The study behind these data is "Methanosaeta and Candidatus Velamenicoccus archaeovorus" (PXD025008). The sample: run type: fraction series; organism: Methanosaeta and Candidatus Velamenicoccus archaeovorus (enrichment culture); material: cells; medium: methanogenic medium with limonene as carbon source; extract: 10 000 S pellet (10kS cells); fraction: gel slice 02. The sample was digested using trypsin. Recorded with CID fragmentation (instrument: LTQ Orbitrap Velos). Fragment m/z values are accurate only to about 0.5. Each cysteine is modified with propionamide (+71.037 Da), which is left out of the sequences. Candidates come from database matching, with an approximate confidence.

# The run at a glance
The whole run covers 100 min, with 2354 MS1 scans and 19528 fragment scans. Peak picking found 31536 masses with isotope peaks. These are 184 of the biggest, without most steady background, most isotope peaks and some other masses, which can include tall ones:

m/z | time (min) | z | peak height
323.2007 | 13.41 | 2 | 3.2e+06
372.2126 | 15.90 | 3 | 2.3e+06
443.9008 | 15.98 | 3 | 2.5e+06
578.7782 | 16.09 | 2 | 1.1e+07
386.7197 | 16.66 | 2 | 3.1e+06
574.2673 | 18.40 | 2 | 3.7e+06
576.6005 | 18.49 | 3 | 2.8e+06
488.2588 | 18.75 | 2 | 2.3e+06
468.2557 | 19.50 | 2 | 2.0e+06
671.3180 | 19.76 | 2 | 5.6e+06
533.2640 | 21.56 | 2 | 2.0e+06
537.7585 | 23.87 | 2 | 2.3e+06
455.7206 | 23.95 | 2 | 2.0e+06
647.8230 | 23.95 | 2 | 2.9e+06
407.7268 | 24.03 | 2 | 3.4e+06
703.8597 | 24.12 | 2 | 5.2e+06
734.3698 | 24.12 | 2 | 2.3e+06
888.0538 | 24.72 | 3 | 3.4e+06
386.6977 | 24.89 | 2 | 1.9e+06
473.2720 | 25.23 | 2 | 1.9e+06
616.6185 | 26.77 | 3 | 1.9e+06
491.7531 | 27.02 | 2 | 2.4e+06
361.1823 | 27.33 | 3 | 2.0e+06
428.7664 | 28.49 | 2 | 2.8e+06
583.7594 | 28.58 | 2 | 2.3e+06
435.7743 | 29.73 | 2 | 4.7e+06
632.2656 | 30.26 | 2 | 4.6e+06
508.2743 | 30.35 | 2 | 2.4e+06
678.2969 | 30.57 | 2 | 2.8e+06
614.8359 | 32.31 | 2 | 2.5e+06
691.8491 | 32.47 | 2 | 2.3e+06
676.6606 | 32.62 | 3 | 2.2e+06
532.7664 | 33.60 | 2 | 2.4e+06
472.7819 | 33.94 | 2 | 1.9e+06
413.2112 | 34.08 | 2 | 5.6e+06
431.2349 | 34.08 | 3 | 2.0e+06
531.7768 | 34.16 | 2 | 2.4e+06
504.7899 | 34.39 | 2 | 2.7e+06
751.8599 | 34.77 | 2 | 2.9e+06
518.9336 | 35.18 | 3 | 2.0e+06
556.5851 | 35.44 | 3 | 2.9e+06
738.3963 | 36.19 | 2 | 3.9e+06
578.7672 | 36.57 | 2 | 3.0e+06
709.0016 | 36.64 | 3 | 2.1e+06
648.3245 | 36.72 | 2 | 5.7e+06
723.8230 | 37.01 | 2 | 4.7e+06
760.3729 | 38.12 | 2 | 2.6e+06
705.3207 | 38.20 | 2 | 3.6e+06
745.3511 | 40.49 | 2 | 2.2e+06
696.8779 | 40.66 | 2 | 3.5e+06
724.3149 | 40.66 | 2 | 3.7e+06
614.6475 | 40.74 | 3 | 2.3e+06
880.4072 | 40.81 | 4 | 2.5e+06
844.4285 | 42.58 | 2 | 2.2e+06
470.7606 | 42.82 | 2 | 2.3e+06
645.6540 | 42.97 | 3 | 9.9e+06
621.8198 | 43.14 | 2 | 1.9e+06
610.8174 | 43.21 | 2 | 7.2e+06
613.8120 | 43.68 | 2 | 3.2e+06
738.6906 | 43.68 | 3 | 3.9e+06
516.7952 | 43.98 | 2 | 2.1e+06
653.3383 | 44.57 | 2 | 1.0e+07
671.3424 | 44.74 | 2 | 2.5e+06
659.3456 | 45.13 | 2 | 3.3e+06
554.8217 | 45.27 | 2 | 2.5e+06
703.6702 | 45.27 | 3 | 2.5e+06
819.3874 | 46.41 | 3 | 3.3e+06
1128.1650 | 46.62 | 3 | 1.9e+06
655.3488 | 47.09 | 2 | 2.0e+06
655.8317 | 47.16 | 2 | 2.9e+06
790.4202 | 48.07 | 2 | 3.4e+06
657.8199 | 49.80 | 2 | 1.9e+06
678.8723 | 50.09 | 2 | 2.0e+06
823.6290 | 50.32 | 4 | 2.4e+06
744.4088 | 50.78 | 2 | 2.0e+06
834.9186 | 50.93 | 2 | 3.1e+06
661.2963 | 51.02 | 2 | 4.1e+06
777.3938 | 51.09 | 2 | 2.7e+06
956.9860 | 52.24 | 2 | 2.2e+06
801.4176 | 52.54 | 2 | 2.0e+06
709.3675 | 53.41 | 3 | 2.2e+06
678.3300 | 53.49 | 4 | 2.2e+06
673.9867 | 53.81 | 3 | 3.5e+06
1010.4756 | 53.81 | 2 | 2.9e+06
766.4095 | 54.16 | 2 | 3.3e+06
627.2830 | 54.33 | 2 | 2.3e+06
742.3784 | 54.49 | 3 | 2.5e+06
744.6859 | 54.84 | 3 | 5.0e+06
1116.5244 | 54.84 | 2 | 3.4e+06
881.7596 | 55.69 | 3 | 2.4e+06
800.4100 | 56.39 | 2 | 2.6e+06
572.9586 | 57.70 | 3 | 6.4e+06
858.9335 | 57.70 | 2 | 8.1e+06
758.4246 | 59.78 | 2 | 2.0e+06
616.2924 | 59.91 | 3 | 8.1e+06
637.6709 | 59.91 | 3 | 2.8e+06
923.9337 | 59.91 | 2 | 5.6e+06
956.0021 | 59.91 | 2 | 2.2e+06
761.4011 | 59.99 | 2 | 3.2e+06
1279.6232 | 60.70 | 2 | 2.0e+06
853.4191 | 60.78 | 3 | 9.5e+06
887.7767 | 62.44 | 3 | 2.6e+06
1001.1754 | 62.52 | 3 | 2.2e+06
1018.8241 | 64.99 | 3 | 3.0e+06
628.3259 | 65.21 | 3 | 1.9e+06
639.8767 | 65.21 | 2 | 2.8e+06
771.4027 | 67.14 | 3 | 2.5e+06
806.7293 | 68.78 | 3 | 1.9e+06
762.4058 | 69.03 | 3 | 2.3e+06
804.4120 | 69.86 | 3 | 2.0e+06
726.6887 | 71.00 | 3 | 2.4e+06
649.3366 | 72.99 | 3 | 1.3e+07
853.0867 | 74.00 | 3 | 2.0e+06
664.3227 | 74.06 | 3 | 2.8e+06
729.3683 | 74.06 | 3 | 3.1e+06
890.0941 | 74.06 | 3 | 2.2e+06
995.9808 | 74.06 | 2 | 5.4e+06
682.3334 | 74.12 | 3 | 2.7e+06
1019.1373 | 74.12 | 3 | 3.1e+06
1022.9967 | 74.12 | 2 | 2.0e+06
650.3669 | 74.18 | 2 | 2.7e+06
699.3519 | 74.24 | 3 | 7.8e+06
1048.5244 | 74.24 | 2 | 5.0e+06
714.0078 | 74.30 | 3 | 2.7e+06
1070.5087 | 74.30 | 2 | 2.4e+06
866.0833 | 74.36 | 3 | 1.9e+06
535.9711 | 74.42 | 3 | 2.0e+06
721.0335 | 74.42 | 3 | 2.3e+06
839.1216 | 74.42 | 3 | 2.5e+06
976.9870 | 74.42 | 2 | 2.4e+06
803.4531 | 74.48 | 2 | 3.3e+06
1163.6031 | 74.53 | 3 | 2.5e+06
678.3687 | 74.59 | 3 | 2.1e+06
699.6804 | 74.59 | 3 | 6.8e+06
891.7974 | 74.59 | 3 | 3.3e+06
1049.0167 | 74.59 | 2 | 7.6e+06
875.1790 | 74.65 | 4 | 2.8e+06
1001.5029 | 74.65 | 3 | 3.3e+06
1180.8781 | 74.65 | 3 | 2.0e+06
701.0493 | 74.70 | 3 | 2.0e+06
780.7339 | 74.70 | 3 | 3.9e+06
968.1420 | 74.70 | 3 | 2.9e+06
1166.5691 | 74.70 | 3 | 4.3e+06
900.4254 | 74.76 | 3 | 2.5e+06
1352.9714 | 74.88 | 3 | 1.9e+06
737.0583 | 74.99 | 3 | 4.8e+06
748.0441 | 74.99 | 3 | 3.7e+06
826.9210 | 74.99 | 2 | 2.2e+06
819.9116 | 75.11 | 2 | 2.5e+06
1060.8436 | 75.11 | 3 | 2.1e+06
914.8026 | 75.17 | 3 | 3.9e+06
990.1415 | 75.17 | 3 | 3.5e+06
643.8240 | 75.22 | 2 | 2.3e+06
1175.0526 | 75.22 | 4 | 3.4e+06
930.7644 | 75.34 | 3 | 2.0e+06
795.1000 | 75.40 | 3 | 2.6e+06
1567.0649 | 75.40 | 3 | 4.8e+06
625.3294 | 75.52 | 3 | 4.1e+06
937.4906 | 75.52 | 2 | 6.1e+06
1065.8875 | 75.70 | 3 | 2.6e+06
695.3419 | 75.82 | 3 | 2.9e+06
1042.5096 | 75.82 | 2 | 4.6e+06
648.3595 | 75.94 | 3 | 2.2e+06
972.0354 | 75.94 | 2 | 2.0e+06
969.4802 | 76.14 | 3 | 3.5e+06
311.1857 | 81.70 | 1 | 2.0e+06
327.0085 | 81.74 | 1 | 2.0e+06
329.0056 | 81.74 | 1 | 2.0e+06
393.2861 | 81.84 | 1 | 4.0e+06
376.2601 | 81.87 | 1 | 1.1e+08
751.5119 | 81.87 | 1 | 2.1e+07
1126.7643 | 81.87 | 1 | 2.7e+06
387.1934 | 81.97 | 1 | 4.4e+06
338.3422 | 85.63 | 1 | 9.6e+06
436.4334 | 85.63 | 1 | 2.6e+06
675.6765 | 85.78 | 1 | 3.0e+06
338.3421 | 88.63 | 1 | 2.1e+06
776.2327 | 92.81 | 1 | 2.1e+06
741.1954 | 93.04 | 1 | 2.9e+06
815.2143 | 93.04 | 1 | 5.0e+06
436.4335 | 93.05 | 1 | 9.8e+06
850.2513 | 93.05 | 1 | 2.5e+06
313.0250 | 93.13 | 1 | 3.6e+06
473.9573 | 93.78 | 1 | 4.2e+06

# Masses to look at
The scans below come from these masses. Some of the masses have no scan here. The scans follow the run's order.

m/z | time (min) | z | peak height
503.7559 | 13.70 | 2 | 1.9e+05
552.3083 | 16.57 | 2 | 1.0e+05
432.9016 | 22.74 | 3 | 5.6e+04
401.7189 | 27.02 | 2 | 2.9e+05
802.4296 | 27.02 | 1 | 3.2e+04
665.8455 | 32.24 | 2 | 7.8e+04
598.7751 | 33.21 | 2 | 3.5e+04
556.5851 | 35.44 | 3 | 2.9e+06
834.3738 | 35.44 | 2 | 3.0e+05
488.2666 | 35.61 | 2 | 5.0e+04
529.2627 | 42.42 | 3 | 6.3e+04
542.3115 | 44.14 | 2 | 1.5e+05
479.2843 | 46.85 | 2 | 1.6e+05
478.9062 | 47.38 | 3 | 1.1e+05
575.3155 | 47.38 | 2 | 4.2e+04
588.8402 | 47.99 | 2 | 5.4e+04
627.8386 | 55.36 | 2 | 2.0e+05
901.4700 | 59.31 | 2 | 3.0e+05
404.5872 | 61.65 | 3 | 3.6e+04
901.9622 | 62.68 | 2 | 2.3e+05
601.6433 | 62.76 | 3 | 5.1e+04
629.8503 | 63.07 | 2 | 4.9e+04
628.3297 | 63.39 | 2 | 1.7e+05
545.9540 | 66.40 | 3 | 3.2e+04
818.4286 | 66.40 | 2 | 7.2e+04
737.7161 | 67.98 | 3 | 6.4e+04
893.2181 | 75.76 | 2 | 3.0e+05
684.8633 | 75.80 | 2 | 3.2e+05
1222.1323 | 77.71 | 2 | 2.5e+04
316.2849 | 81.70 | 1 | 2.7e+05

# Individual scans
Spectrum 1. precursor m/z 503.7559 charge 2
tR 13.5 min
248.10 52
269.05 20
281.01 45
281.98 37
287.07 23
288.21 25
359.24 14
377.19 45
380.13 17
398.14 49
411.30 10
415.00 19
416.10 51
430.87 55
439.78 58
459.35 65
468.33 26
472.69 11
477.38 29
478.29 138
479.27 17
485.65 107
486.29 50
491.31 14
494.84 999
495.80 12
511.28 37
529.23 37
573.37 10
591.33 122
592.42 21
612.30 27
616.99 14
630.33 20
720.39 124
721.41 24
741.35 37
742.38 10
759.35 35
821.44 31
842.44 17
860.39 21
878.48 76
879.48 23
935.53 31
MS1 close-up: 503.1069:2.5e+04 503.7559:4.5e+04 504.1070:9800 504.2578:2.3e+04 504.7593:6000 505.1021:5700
Peptide matches:
#1 AGGTELTETK (99%)
Annotated peaks:
y_2: 248.10
b_4-H2O: 269.05
b_4: 287.07
y_3: 377.19
b_5-H2O: 398.14
b_5: 416.10
y_8^2: 439.78
y_9^2: 468.33
y_4: 478.29
y_4 13C: 479.27
precursor-H2O^2: 494.84
b_6-H2O: 511.28
b_6: 529.23
y_5-H2O: 573.37
y_5: 591.33
y_5 13C: 592.42
b_7-H2O: 612.30
b_7: 630.33
y_6: 720.39
y_6 13C: 721.41
b_8-H2O: 741.35
b_8-H2O 13C: 742.38
b_8: 759.35
y_7: 821.44
y_8: 878.48
y_8 13C: 879.48
y_9: 935.53

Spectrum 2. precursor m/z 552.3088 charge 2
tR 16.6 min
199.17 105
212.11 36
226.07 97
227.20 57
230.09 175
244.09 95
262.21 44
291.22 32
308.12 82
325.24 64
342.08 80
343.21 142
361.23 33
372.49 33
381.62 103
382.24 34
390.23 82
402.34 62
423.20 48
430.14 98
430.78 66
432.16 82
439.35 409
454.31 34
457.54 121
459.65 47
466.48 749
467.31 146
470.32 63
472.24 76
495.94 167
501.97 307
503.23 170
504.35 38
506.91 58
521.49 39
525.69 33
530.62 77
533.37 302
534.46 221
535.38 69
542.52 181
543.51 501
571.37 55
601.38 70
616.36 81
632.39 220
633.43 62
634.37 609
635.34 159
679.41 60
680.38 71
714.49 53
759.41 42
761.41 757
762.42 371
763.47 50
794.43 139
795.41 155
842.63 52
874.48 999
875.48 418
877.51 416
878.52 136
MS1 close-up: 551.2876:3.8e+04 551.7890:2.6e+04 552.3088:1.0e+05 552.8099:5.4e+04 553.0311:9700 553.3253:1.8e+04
Peptide matches:
#1 TKIEEIQSR (99%)
Annotated peaks:
b_2-H2O: 212.11
b_2: 230.09
y_2-H2O: 244.09
y_2: 262.21
b_3-H2O: 325.24
b_3: 343.21
y_3: 390.23
b_4-H2O: 454.31
b_4: 472.24
y_8^2: 501.97
y_4: 503.23
y_4 13C: 504.35
precursor-H2O^2: 543.51
b_5: 601.38
y_5: 632.39
y_5 13C: 633.43
b_6: 714.49
y_6: 761.41
y_6 13C: 762.42
y_7: 874.48
y_7 13C: 875.48

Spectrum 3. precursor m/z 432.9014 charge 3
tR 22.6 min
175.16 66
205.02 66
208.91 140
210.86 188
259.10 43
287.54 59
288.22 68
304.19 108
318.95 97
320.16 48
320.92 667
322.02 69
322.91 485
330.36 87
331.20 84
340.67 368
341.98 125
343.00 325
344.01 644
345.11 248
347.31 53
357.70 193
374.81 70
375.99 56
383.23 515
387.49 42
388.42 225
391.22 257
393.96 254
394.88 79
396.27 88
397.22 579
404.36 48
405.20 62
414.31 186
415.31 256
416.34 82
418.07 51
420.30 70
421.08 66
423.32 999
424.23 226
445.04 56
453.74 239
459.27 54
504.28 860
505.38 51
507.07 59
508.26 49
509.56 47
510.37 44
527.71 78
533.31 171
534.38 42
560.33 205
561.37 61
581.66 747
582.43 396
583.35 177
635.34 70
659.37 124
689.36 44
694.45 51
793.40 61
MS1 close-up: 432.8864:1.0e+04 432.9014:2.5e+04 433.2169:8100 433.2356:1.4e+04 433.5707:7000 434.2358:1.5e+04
Peptide matches:
#1 NKPENPLISER (99%)
Annotated peaks:
y_1: 175.16
y_2: 304.19
b_6^2: 340.67
y_6^2: 357.70
b_7-H2O^2: 388.42
y_3: 391.22
b_7^2: 397.22
b_8^2: 453.74
y_4: 504.28
y_4 13C: 505.38
b_7: 793.40

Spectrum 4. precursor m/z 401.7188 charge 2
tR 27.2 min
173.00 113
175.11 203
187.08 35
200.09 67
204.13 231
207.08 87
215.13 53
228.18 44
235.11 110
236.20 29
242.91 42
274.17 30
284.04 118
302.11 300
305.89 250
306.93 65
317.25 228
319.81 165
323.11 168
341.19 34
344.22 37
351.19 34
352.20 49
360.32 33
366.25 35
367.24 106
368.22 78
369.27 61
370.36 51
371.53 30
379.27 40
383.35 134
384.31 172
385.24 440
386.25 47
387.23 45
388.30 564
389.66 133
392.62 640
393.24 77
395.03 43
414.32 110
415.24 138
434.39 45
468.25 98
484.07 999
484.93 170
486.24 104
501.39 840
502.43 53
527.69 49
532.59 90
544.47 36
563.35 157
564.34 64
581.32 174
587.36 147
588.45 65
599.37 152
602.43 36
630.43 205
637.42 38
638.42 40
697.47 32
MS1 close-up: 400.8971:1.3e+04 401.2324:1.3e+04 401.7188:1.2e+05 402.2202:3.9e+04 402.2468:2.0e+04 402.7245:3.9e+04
Peptide matches:
#1 DGELALGK (99%)
Annotated peaks:
b_2: 173.00
y_2: 204.13
a_3: 274.17
b_3-H2O: 284.04
b_3: 302.11
y_3: 317.25
y_4: 388.30
precursor-H2O^2: 392.62
b_4: 415.24
b_5-H2O: 468.25
b_5: 486.24
y_5: 501.39
y_5 13C: 502.43
b_6-H2O: 581.32
b_6: 599.37
y_6: 630.43
b_7-H2O: 638.42

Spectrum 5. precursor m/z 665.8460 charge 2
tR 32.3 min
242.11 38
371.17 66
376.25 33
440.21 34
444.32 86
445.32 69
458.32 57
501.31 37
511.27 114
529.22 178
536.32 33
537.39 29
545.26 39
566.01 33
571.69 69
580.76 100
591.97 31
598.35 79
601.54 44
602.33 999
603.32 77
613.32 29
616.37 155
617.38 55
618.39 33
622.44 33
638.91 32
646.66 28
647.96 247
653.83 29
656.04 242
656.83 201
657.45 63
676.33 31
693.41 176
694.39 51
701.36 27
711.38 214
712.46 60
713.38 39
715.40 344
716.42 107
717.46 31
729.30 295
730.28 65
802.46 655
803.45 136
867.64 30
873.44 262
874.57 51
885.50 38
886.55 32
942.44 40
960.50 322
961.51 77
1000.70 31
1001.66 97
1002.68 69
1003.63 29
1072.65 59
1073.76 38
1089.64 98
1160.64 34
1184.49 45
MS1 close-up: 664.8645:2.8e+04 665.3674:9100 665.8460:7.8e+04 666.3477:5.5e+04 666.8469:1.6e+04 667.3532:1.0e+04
Peptide matches:
#1 GLAESASLPESAAK (99%)
Annotated peaks:
b_3: 242.11
b_4: 371.17
y_4: 376.25
b_5-H2O: 440.21
b_5: 458.32
a_6: 501.31
b_6-H2O: 511.27
b_6: 529.22
y_11^2: 545.26
y_12^2: 580.76
b_7-H2O: 598.35
y_6: 602.33
y_6 13C: 603.32
b_7: 616.37
b_7 13C: 617.38
a_8: 701.36
b_8-H2O: 711.38
b_8-H2O 13C: 712.46
y_7: 715.40
y_7 13C: 716.42
b_8: 729.30
b_8 13C: 730.28
y_8: 802.46
y_8 13C: 803.45
y_9: 873.44
y_9 13C: 874.57
y_10-H2O: 942.44
y_10: 960.50
y_10 13C: 961.51
y_11: 1089.64
y_12: 1160.64
b_13: 1184.49

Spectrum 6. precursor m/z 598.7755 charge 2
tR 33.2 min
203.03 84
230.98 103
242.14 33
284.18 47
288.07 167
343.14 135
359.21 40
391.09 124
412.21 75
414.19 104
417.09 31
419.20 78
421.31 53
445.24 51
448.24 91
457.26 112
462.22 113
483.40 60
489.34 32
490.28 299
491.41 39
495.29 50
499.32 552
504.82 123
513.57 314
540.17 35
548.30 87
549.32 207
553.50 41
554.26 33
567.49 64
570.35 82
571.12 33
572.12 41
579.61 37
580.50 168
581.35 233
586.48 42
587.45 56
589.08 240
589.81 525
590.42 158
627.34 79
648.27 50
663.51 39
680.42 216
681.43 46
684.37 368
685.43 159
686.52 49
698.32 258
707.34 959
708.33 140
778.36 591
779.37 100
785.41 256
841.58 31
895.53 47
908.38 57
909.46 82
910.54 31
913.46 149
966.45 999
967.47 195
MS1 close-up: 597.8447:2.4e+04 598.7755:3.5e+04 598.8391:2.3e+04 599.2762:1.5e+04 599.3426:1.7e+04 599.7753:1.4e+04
Peptide matches:
#1 VMGMAPYGDAGK (99%)
Annotated peaks:
a_2: 203.03
b_2: 230.98
b_3: 288.07
a_4: 391.09
b_4: 419.20
a_5: 462.22
b_5: 490.28
b_5 13C: 491.41
y_11^2: 549.32
precursor-H2O^2: 589.81
y_7: 707.34
y_7 13C: 708.33
y_8: 778.36
y_8 13C: 779.37
y_9: 909.46
y_9 13C: 910.54
y_10: 966.45
y_10 13C: 967.47

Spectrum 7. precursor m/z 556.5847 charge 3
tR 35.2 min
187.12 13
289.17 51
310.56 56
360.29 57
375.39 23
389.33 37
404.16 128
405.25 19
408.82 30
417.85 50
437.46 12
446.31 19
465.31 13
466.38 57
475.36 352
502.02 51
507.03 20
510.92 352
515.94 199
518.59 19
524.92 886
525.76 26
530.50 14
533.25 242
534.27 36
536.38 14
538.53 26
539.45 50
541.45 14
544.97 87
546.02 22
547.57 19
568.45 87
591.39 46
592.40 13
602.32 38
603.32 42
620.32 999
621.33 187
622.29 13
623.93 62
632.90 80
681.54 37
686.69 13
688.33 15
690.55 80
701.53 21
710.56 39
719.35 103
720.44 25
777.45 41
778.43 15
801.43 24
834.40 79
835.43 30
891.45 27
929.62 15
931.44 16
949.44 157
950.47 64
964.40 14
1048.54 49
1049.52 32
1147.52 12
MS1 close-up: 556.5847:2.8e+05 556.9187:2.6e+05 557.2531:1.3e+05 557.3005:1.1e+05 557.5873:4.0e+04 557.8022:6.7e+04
Peptide matches:
#1 (ac)-MGATEACLMNEEKK (99%)
Annotated peaks:
b_7^2: 389.33
y_3: 404.16
y_3 13C: 405.25
b_9^2: 510.92
y_4: 533.25
y_4 13C: 534.27
b_10^2: 568.45
b_6: 603.32
b_11-H2O^2: 623.93
b_11^2: 632.90
y_12^2: 719.35
b_7: 777.45
y_7: 891.45

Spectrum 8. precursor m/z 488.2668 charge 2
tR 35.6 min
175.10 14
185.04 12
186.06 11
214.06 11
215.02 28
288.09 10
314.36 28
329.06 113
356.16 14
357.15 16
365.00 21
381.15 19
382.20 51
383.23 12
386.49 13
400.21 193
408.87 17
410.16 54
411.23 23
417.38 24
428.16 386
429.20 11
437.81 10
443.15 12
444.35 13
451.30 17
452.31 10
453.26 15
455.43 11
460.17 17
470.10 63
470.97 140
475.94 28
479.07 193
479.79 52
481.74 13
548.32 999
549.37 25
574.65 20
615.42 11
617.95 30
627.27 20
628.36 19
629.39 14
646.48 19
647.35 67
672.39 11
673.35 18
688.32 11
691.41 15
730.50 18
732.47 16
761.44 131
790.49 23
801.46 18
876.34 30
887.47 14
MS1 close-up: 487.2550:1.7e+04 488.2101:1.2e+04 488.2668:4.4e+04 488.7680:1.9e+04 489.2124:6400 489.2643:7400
Peptide matches:
#1 VDNVPYLR (99%)
Annotated peaks:
b_2: 215.02
b_3: 329.06
a_4: 400.21
b_4-H2O: 410.16
b_4: 428.16
b_4 13C: 429.20
precursor-H2O^2: 479.07
y_4: 548.32
y_4 13C: 549.37
y_5: 647.35
y_6: 761.44
y_7: 876.34

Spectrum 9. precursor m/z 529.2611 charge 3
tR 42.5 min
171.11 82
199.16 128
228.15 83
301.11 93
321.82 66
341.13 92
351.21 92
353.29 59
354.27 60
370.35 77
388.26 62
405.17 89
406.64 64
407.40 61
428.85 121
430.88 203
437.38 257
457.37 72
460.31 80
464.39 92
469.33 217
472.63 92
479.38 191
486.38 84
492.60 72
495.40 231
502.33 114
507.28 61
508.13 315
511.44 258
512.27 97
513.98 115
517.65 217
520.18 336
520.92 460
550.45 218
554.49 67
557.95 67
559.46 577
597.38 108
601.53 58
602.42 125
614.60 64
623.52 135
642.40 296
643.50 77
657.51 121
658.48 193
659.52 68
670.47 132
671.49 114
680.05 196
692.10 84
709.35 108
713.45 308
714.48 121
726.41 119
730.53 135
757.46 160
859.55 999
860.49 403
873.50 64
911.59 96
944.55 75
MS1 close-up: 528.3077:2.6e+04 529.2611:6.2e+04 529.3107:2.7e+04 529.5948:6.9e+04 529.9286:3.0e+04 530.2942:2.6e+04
Peptide matches:
#1 LNLQQEM(ox)AYQFGK (99%)
Annotated peaks:
b_2: 228.15
y_5^2: 321.82
y_3: 351.21
y_7^2: 430.88
b_7^2: 437.38
b_4: 469.33
y_4: 479.38
y_8^2: 495.40
y_9-H2O^2: 550.45
b_9^2: 554.49
y_9^2: 559.46
b_5: 597.38
y_10^2: 623.52
y_5: 642.40
y_5 13C: 643.50
y_11^2: 680.05
b_11^2: 692.10
y_6: 713.45
y_6 13C: 714.48
b_6: 726.41
b_7: 873.50
b_8: 944.55

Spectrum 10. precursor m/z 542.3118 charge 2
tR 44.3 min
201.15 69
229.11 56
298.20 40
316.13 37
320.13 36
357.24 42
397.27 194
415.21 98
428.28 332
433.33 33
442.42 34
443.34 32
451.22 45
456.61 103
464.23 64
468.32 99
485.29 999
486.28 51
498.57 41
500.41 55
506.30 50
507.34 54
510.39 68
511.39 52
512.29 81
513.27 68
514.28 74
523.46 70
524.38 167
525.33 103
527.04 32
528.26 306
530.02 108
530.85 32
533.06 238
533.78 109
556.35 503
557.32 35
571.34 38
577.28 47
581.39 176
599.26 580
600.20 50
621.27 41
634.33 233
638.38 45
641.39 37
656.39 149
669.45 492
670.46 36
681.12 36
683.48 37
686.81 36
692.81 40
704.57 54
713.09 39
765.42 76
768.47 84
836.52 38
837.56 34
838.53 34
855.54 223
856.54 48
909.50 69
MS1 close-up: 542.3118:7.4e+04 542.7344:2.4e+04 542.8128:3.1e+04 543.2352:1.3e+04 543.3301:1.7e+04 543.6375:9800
Peptide matches:
#1 DISVLAGPGVR (99%)
Annotated peaks:
a_2: 201.15
b_2: 229.11
b_3-H2O: 298.20
b_3: 316.13
b_4-H2O: 397.27
b_4: 415.21
y_4: 428.28
y_5-NH3: 468.32
y_5: 485.29
y_5 13C: 486.28
b_5-H2O: 510.39
b_5: 528.26
precursor-H2O^2: 533.06
y_6: 556.35
y_6 13C: 557.32
a_6: 571.34
b_6-H2O: 581.39
b_6: 599.26
b_6 13C: 600.20
b_7-H2O: 638.38
b_7: 656.39
y_7: 669.45
y_7 13C: 670.46
y_8: 768.47
y_9-NH3: 838.53
y_9: 855.54
y_9 13C: 856.54
b_10: 909.50

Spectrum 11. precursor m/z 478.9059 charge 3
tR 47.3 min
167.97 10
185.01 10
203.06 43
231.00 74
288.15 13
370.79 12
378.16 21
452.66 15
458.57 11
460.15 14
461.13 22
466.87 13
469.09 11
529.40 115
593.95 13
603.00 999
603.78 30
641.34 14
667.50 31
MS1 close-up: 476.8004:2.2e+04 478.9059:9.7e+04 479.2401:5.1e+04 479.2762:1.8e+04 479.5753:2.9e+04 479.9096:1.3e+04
Peptide matches:
#1 TEFVSMVSHELR (99%)
Annotated peaks:
a_2: 203.06
b_2: 231.00
b_3: 378.16
y_9^2: 529.40
y_10^2: 603.00
y_11^2: 667.50

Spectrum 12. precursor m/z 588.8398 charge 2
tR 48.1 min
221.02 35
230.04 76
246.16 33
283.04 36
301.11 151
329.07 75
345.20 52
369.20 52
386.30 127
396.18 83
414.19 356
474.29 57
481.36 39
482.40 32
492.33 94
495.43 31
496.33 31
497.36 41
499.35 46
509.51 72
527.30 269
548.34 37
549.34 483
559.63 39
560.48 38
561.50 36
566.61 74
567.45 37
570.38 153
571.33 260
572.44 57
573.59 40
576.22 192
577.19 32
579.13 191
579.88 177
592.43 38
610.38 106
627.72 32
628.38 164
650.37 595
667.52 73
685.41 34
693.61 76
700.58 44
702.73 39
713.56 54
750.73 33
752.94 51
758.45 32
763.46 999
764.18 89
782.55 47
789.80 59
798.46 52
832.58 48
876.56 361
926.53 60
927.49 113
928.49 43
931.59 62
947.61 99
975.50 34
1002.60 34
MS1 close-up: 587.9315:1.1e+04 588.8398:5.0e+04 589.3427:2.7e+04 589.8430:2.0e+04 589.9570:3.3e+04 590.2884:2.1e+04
Peptide matches:
#1 TGAAIITGFVAR (99%)
Annotated peaks:
b_3: 230.04
y_2: 246.16
b_4: 301.11
y_3: 345.20
a_5: 386.30
b_5-H2O: 396.18
b_5: 414.19
y_4: 492.33
a_6: 499.35
b_6: 527.30
y_5: 549.34
b_7-H2O: 610.38
b_7: 628.38
y_6: 650.37
b_8: 685.41
y_7: 763.46
b_9: 832.58
y_8: 876.56
b_10: 931.59
y_9: 947.61
b_11: 1002.60

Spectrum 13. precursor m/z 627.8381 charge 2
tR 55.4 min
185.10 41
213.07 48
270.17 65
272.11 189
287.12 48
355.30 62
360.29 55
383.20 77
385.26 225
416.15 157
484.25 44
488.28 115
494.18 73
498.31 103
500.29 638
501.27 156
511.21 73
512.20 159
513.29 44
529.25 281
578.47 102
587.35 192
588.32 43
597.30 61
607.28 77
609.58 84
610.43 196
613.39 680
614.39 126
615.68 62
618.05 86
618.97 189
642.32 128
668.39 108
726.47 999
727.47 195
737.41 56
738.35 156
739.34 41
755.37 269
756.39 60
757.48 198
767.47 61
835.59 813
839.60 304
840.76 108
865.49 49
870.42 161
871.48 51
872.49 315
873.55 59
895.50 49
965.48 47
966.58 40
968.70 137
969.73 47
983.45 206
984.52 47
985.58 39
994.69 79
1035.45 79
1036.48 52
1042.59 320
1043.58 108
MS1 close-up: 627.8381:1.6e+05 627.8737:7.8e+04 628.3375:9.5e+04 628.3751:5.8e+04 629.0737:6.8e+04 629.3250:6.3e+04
Peptide matches:
#1 NGDEILIDLPR (99%)
Annotated peaks:
b_3-NH3: 270.17
y_2: 272.11
b_3: 287.12
y_3: 385.26
b_4: 416.15
y_4: 500.29
y_4 13C: 501.27
b_5-H2O: 511.21
b_5-NH3: 512.20
b_5-NH3 13C: 513.29
b_5: 529.25
y_5: 613.39
y_5 13C: 614.39
precursor-H2O^2: 618.97
b_6: 642.32
y_6: 726.47
y_6 13C: 727.47
b_7-H2O: 737.41
b_7-NH3: 738.35
b_7-NH3 13C: 739.34
b_7: 755.37
b_7 13C: 756.39
y_7: 839.60
y_7 13C: 840.76
b_8: 870.42
b_8 13C: 871.48
b_9-H2O: 965.48
y_8: 968.70
y_8 13C: 969.73
b_9: 983.45
b_9 13C: 984.52

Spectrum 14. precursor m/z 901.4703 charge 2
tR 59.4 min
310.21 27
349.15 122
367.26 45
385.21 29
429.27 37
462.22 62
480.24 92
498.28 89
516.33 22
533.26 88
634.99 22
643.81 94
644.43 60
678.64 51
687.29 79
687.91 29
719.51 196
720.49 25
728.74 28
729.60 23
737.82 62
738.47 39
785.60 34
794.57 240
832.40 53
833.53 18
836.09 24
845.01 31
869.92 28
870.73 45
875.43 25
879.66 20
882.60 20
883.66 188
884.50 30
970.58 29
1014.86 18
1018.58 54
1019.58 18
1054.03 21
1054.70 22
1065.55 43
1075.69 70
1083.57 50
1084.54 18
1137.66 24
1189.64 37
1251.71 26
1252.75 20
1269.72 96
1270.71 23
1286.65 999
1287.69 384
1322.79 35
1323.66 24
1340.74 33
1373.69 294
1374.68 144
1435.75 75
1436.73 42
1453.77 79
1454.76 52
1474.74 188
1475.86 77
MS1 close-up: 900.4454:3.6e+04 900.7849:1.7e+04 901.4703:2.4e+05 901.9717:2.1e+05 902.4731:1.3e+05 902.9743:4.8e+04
Peptide matches:
#1 ITITSPNGGEIWAISDK (99%)
Annotated peaks:
b_3-H2O: 310.21
y_3: 349.15
b_4: 429.27
y_4: 462.22
b_5-H2O: 498.28
y_5: 533.26
y_12^2: 643.81
y_6: 719.51
y_6 13C: 720.49
y_15^2: 794.57
y_7: 832.40
y_7 13C: 833.53
y_16^2: 845.01
b_10: 970.58
y_9: 1018.58
y_9 13C: 1019.58
b_11-H2O: 1065.55
y_10: 1075.69
b_11: 1083.57
b_11 13C: 1084.54
y_11: 1189.64
b_12-H2O: 1251.71
b_12: 1269.72
b_12 13C: 1270.71
y_12: 1286.65
y_12 13C: 1287.69
b_13-H2O: 1322.79
b_13: 1340.74
y_13: 1373.69
y_13 13C: 1374.68
b_14-H2O: 1435.75
b_14: 1453.77
b_14 13C: 1454.76
y_14: 1474.74
y_14 13C: 1475.86

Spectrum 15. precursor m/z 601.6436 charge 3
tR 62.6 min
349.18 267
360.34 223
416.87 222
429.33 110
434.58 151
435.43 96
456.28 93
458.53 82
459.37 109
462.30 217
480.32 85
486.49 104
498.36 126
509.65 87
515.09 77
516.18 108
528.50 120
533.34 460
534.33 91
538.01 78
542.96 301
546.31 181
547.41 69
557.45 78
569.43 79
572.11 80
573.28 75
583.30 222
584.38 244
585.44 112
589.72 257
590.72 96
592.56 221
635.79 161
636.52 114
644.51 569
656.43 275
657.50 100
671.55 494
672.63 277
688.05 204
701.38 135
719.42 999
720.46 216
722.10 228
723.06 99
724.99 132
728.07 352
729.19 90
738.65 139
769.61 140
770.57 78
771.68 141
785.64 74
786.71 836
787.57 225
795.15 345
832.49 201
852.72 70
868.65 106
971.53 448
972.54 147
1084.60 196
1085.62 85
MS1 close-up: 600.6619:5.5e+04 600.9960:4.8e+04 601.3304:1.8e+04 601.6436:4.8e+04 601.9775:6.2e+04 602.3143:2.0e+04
Against scan 14, the neutral mass is about 0.98 Da heavier. Shared peaks include that scan's b_4, y_3, y_4, y_5, y_6 and y_7.
Peptide matches:
#1 ITITSPN(deam)GGEIWAISDK (95%)
Annotated peaks:
y_3: 349.18
y_6^2: 360.34
y_7^2: 416.87
b_4: 429.33
y_4: 462.30
b_10^2: 486.49
b_5-H2O: 498.36
y_5: 533.34
y_5 13C: 534.33
b_11^2: 542.96
y_12^2: 644.51
b_13^2: 671.55
y_13^2: 688.05
y_6-H2O: 701.38
y_6: 719.42
y_6 13C: 720.46
b_14^2: 728.07
y_14^2: 738.65
b_15^2: 771.68
b_8: 785.64
y_15^2: 795.15
y_7: 832.49
b_10: 971.53
b_10 13C: 972.54
b_11: 1084.60
b_11 13C: 1085.62

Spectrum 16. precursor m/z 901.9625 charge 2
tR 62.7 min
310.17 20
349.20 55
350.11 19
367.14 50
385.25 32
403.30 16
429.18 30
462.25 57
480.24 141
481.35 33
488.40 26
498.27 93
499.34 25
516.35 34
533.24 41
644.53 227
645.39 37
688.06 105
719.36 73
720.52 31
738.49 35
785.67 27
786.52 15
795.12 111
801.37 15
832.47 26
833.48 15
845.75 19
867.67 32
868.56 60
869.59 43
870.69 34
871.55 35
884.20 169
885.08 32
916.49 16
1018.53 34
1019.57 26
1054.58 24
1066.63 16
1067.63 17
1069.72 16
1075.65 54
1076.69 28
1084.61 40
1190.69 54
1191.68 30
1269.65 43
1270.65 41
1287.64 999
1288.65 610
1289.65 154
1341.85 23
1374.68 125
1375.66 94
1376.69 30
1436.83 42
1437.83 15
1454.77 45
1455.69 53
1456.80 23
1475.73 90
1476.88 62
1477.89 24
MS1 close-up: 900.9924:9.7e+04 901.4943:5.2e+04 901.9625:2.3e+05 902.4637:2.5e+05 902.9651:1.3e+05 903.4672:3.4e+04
Same neutral mass as scan 15, at another charge and at about the same time. Recurring here: scan 15's y_4, y_5, y_6, y_7, y_12^2, y_13^2, y_14^2 and y_15^2.
Peptide matches:
#1 ITITSPN(deam)GGEIWAISDK (98%)
Annotated peaks:
y_3: 349.20
b_4: 429.18
y_4: 462.25
a_5: 488.40
b_5-H2O: 498.27
b_5: 516.35
y_5: 533.24
y_12^2: 644.53
y_13^2: 688.06
y_6: 719.36
y_6 13C: 720.52
y_14^2: 738.49
y_15^2: 795.12
y_7: 832.47
y_7 13C: 833.48
y_9: 1018.53
y_9 13C: 1019.57
b_11-H2O: 1066.63
y_10: 1075.65
y_10 13C: 1076.69
b_11: 1084.61
y_11: 1190.69
y_11 13C: 1191.68
y_12-H2O: 1269.65
y_12: 1287.64
y_12 13C: 1288.65
y_13: 1374.68
y_13 13C: 1375.66
b_14-H2O: 1436.83
b_14: 1454.77
y_14: 1475.73
y_14 13C: 1476.88

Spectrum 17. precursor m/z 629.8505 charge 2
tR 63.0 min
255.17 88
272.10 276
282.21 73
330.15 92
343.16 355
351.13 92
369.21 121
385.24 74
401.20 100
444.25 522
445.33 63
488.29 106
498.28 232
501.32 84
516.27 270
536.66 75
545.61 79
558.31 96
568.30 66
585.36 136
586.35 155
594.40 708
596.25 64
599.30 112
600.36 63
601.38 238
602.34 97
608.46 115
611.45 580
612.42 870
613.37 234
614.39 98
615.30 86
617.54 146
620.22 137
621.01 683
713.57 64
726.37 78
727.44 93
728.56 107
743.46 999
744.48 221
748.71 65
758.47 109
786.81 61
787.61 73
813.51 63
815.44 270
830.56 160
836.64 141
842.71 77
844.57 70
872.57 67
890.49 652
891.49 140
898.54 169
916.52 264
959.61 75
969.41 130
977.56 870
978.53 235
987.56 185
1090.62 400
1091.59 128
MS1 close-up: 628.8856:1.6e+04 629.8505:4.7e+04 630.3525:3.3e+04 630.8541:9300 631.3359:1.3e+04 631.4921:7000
Peptide matches:
#1 APLSFIWTAPR (99%)
Annotated peaks:
y_2-NH3: 255.17
y_2: 272.10
b_3: 282.21
y_3: 343.16
b_4-H2O: 351.13
b_4: 369.21
y_4: 444.25
y_4 13C: 445.33
a_5: 488.29
b_5-H2O: 498.28
b_5: 516.27
y_10^2: 594.40
a_6: 601.38
precursor-H2O^2: 621.01
y_6-NH3: 726.37
y_6: 743.46
y_6 13C: 744.48
b_7: 815.44
y_7-H2O: 872.57
y_7: 890.49
y_7 13C: 891.49
b_8-H2O: 898.54
b_8: 916.52
y_8: 977.56
y_8 13C: 978.53
b_9: 987.56
y_9: 1090.62
y_9 13C: 1091.59

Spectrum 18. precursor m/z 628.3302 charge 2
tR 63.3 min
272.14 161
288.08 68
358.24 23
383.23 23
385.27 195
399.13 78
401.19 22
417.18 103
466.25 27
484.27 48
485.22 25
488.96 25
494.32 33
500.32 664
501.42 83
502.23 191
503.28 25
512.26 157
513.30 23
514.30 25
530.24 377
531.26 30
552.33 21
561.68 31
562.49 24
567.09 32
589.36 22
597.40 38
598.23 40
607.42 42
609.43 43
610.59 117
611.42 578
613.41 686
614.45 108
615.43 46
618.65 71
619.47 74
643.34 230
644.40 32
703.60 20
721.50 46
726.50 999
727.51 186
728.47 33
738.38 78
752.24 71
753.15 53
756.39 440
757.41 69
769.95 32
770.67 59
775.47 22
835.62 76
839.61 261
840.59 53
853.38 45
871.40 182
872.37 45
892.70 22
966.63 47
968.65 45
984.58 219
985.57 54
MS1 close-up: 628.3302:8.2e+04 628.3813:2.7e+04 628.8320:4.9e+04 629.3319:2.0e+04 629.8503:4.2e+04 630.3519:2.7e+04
Compared with scan 13, the neutral mass is about 0.98 Da heavier. The peaks in common include scan 13's y_2, y_3, y_4, y_5, y_6, y_7 and y_8.
Peptide matches:
#1 N(deam)GDEILIDLPR (98%)
Annotated peaks:
y_2: 272.14
b_3: 288.08
y_3: 385.27
b_4-H2O: 399.13
b_4: 417.18
y_4: 500.32
y_4 13C: 501.42
a_5: 502.23
b_5-H2O: 512.26
b_5: 530.24
b_5 13C: 531.26
y_5: 613.41
y_5 13C: 614.45
b_6: 643.34
b_6 13C: 644.40
y_6: 726.50
y_6 13C: 727.51
b_7-H2O: 738.38
b_7: 756.39
b_7 13C: 757.41
y_7: 839.61
y_7 13C: 840.59
b_8-H2O: 853.38
b_8: 871.40
b_8 13C: 872.37
y_8: 968.65
b_9: 984.58
b_9 13C: 985.57

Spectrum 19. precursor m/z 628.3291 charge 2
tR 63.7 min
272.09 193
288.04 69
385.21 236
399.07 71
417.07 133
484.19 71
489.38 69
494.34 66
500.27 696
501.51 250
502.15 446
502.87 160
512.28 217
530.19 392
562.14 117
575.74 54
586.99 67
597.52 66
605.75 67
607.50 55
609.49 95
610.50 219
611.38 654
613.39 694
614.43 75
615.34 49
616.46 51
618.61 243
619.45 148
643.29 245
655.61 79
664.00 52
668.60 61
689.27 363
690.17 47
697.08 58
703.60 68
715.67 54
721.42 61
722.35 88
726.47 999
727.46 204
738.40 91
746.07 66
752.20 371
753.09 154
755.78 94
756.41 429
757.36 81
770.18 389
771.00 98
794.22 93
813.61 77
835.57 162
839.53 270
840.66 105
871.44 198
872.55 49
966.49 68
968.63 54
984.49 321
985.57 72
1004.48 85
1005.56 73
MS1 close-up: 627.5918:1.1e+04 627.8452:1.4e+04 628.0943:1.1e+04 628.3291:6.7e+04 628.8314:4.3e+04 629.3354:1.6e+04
The same precursor as scan 18 and at about the same time. Recurring here: scan 18's b_9, y_2, y_3, y_4, y_5, y_6, y_7 and y_8.
Peptide matches:
#1 N(deam)GDEILIDLPR (98%)
Annotated peaks:
y_2: 272.09
b_3: 288.04
y_3: 385.21
b_4-H2O: 399.07
b_4: 417.07
y_4: 500.27
b_5-H2O: 512.28
b_5: 530.19
y_5: 613.39
y_5 13C: 614.43
b_6: 643.29
y_6: 726.47
y_6 13C: 727.46
b_7-H2O: 738.40
b_7: 756.41
b_7 13C: 757.36
y_7: 839.53
y_7 13C: 840.66
b_8: 871.44
b_8 13C: 872.55
b_9-H2O: 966.49
y_8: 968.63
b_9: 984.49
b_9 13C: 985.57

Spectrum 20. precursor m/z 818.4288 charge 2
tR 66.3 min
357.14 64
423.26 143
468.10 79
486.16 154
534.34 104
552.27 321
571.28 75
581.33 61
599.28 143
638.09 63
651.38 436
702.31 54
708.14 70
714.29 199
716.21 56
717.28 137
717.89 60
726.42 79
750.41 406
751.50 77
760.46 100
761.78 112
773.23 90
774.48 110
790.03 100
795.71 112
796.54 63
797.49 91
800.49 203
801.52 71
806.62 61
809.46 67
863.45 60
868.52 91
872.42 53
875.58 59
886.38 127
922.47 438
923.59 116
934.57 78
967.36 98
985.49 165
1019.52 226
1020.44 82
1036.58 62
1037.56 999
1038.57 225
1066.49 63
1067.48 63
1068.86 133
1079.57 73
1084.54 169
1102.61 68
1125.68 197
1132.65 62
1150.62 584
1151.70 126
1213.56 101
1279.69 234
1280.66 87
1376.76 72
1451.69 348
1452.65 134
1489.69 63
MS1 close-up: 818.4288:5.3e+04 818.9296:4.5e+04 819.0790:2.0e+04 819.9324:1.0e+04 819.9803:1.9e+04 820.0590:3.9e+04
Peptide matches:
#1 IAGDELDTAVVEYLK (99%)
Annotated peaks:
b_4: 357.14
y_3: 423.26
b_5-H2O: 468.10
b_5: 486.16
y_4-H2O: 534.34
y_4: 552.27
a_6: 571.28
b_6-H2O: 581.33
b_6: 599.28
y_5: 651.38
b_7: 714.29
y_13^2: 726.42
y_6: 750.41
y_6 13C: 751.50
y_14^2: 761.78
precursor-H2O^2: 809.46
b_9: 886.38
y_8: 922.47
y_8 13C: 923.59
b_10-H2O: 967.36
b_10: 985.49
y_9-H2O: 1019.52
y_9-H2O 13C: 1020.44
y_9: 1037.56
y_9 13C: 1038.57
b_11-H2O: 1066.49
b_11: 1084.54
y_10-H2O: 1132.65
y_10: 1150.62
y_10 13C: 1151.70
b_12: 1213.56
y_11: 1279.69
y_11 13C: 1280.66
y_13: 1451.69
y_13 13C: 1452.65
b_14: 1489.69

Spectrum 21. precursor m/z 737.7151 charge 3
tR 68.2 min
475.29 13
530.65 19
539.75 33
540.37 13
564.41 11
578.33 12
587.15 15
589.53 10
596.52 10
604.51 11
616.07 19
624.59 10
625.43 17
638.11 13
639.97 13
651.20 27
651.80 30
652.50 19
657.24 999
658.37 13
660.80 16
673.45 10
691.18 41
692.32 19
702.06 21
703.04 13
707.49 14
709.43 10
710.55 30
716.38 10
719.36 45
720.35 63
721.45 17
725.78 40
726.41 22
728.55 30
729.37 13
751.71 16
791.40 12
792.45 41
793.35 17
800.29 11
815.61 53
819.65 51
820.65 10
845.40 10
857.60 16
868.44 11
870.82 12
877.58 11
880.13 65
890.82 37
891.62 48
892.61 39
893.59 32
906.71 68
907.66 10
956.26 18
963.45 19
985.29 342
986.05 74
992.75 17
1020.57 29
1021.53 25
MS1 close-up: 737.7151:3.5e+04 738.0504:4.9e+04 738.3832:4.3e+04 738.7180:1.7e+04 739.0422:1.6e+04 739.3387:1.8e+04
Peptide matches:
#1 EIPIEQRDPLEVTSFYFK (99%)
Annotated peaks:
b_9^2: 539.75
y_16^3: 657.24
y_6: 792.45
y_6 13C: 793.35
y_13^2: 815.61
y_14^2: 880.13
y_7: 891.62
y_16^2: 985.29
y_8: 1020.57

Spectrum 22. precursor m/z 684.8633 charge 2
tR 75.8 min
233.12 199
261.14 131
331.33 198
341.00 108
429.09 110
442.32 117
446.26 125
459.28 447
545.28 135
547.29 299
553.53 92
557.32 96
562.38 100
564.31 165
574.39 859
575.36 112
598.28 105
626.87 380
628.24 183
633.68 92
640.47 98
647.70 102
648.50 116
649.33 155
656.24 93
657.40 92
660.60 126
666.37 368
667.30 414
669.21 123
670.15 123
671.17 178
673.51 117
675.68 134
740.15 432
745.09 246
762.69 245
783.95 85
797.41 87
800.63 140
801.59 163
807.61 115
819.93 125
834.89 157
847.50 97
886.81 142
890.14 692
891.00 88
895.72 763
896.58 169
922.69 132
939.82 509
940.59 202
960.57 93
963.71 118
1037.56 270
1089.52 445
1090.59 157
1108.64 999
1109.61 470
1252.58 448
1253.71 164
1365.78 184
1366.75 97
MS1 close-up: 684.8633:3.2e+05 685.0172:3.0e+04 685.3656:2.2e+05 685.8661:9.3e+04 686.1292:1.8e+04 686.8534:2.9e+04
Peptide matches:
#1 LFADDFLTWLK (99%)
Annotated peaks:
a_2: 233.12
b_2: 261.14
y_3: 446.26
y_4: 547.29
b_5: 562.38
y_5: 660.60
y_6: 807.61
y_7: 922.69
y_8: 1037.56
y_9: 1108.64

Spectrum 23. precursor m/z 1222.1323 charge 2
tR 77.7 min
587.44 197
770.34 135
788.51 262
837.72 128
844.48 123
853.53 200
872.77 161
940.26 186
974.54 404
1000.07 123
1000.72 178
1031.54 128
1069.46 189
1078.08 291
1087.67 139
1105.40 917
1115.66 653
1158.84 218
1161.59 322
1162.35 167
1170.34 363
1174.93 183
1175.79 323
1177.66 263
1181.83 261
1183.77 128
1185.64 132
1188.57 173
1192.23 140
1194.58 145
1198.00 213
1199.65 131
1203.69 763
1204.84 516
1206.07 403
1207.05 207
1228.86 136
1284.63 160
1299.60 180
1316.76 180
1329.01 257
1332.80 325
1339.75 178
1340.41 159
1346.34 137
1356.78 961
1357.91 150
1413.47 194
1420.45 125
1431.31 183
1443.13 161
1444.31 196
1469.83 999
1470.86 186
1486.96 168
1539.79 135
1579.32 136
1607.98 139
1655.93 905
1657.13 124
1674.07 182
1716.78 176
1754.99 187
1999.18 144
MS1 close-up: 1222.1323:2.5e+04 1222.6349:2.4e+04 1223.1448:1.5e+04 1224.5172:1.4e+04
Peptide matches:
#1 FSPIEDVWLQLDYVYLLMAK (99%)
Annotated peaks:
b_7-H2O: 770.34
b_7: 788.51
b_8: 974.54
y_16^2: 1000.07
y_8: 1000.72
b_9: 1087.67
y_18^2: 1105.40
y_9: 1115.66
y_10: 1228.86
y_11-NH3: 1339.75
y_11: 1356.78
y_11 13C: 1357.91
y_12: 1469.83
y_12 13C: 1470.86
y_13: 1655.93
y_13 13C: 1657.13
y_14: 1754.99
y_16: 1999.18

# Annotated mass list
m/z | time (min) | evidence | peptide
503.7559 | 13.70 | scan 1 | AGGTELTETK
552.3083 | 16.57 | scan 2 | TKIEEIQSR
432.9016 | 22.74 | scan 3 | NKPENPLISER
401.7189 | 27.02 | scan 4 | DGELALGK
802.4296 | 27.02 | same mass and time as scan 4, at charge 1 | DGELALGK
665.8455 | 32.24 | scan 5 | GLAESASLPESAAK
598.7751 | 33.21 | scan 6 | VMGMAPYGDAGK
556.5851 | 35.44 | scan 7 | (ac)-MGATEACLMNEEKK
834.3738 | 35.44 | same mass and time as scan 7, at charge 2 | (ac)-MGATEACLMNEEKK
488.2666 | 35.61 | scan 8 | VDNVPYLR
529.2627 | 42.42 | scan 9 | LNLQQEM(ox)AYQFGK
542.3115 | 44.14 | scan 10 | DISVLAGPGVR
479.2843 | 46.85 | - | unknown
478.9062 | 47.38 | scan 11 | TEFVSMVSHELR
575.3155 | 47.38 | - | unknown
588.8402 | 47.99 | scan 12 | TGAAIITGFVAR
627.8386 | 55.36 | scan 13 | NGDEILIDLPR
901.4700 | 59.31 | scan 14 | ITITSPNGGEIWAISDK
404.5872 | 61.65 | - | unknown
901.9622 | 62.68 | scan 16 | ITITSPN(deam)GGEIWAISDK
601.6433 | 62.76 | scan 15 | ITITSPN(deam)GGEIWAISDK
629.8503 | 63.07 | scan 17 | APLSFIWTAPR
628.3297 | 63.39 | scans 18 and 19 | N(deam)GDEILIDLPR
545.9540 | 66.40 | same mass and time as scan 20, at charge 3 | IAGDELDTAVVEYLK
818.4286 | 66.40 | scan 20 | IAGDELDTAVVEYLK
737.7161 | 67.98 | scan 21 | EIPIEQRDPLEVTSFYFK
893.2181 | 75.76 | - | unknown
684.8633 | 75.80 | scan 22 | LFADDFLTWLK
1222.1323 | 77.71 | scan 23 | FSPIEDVWLQLDYVYLLMAK
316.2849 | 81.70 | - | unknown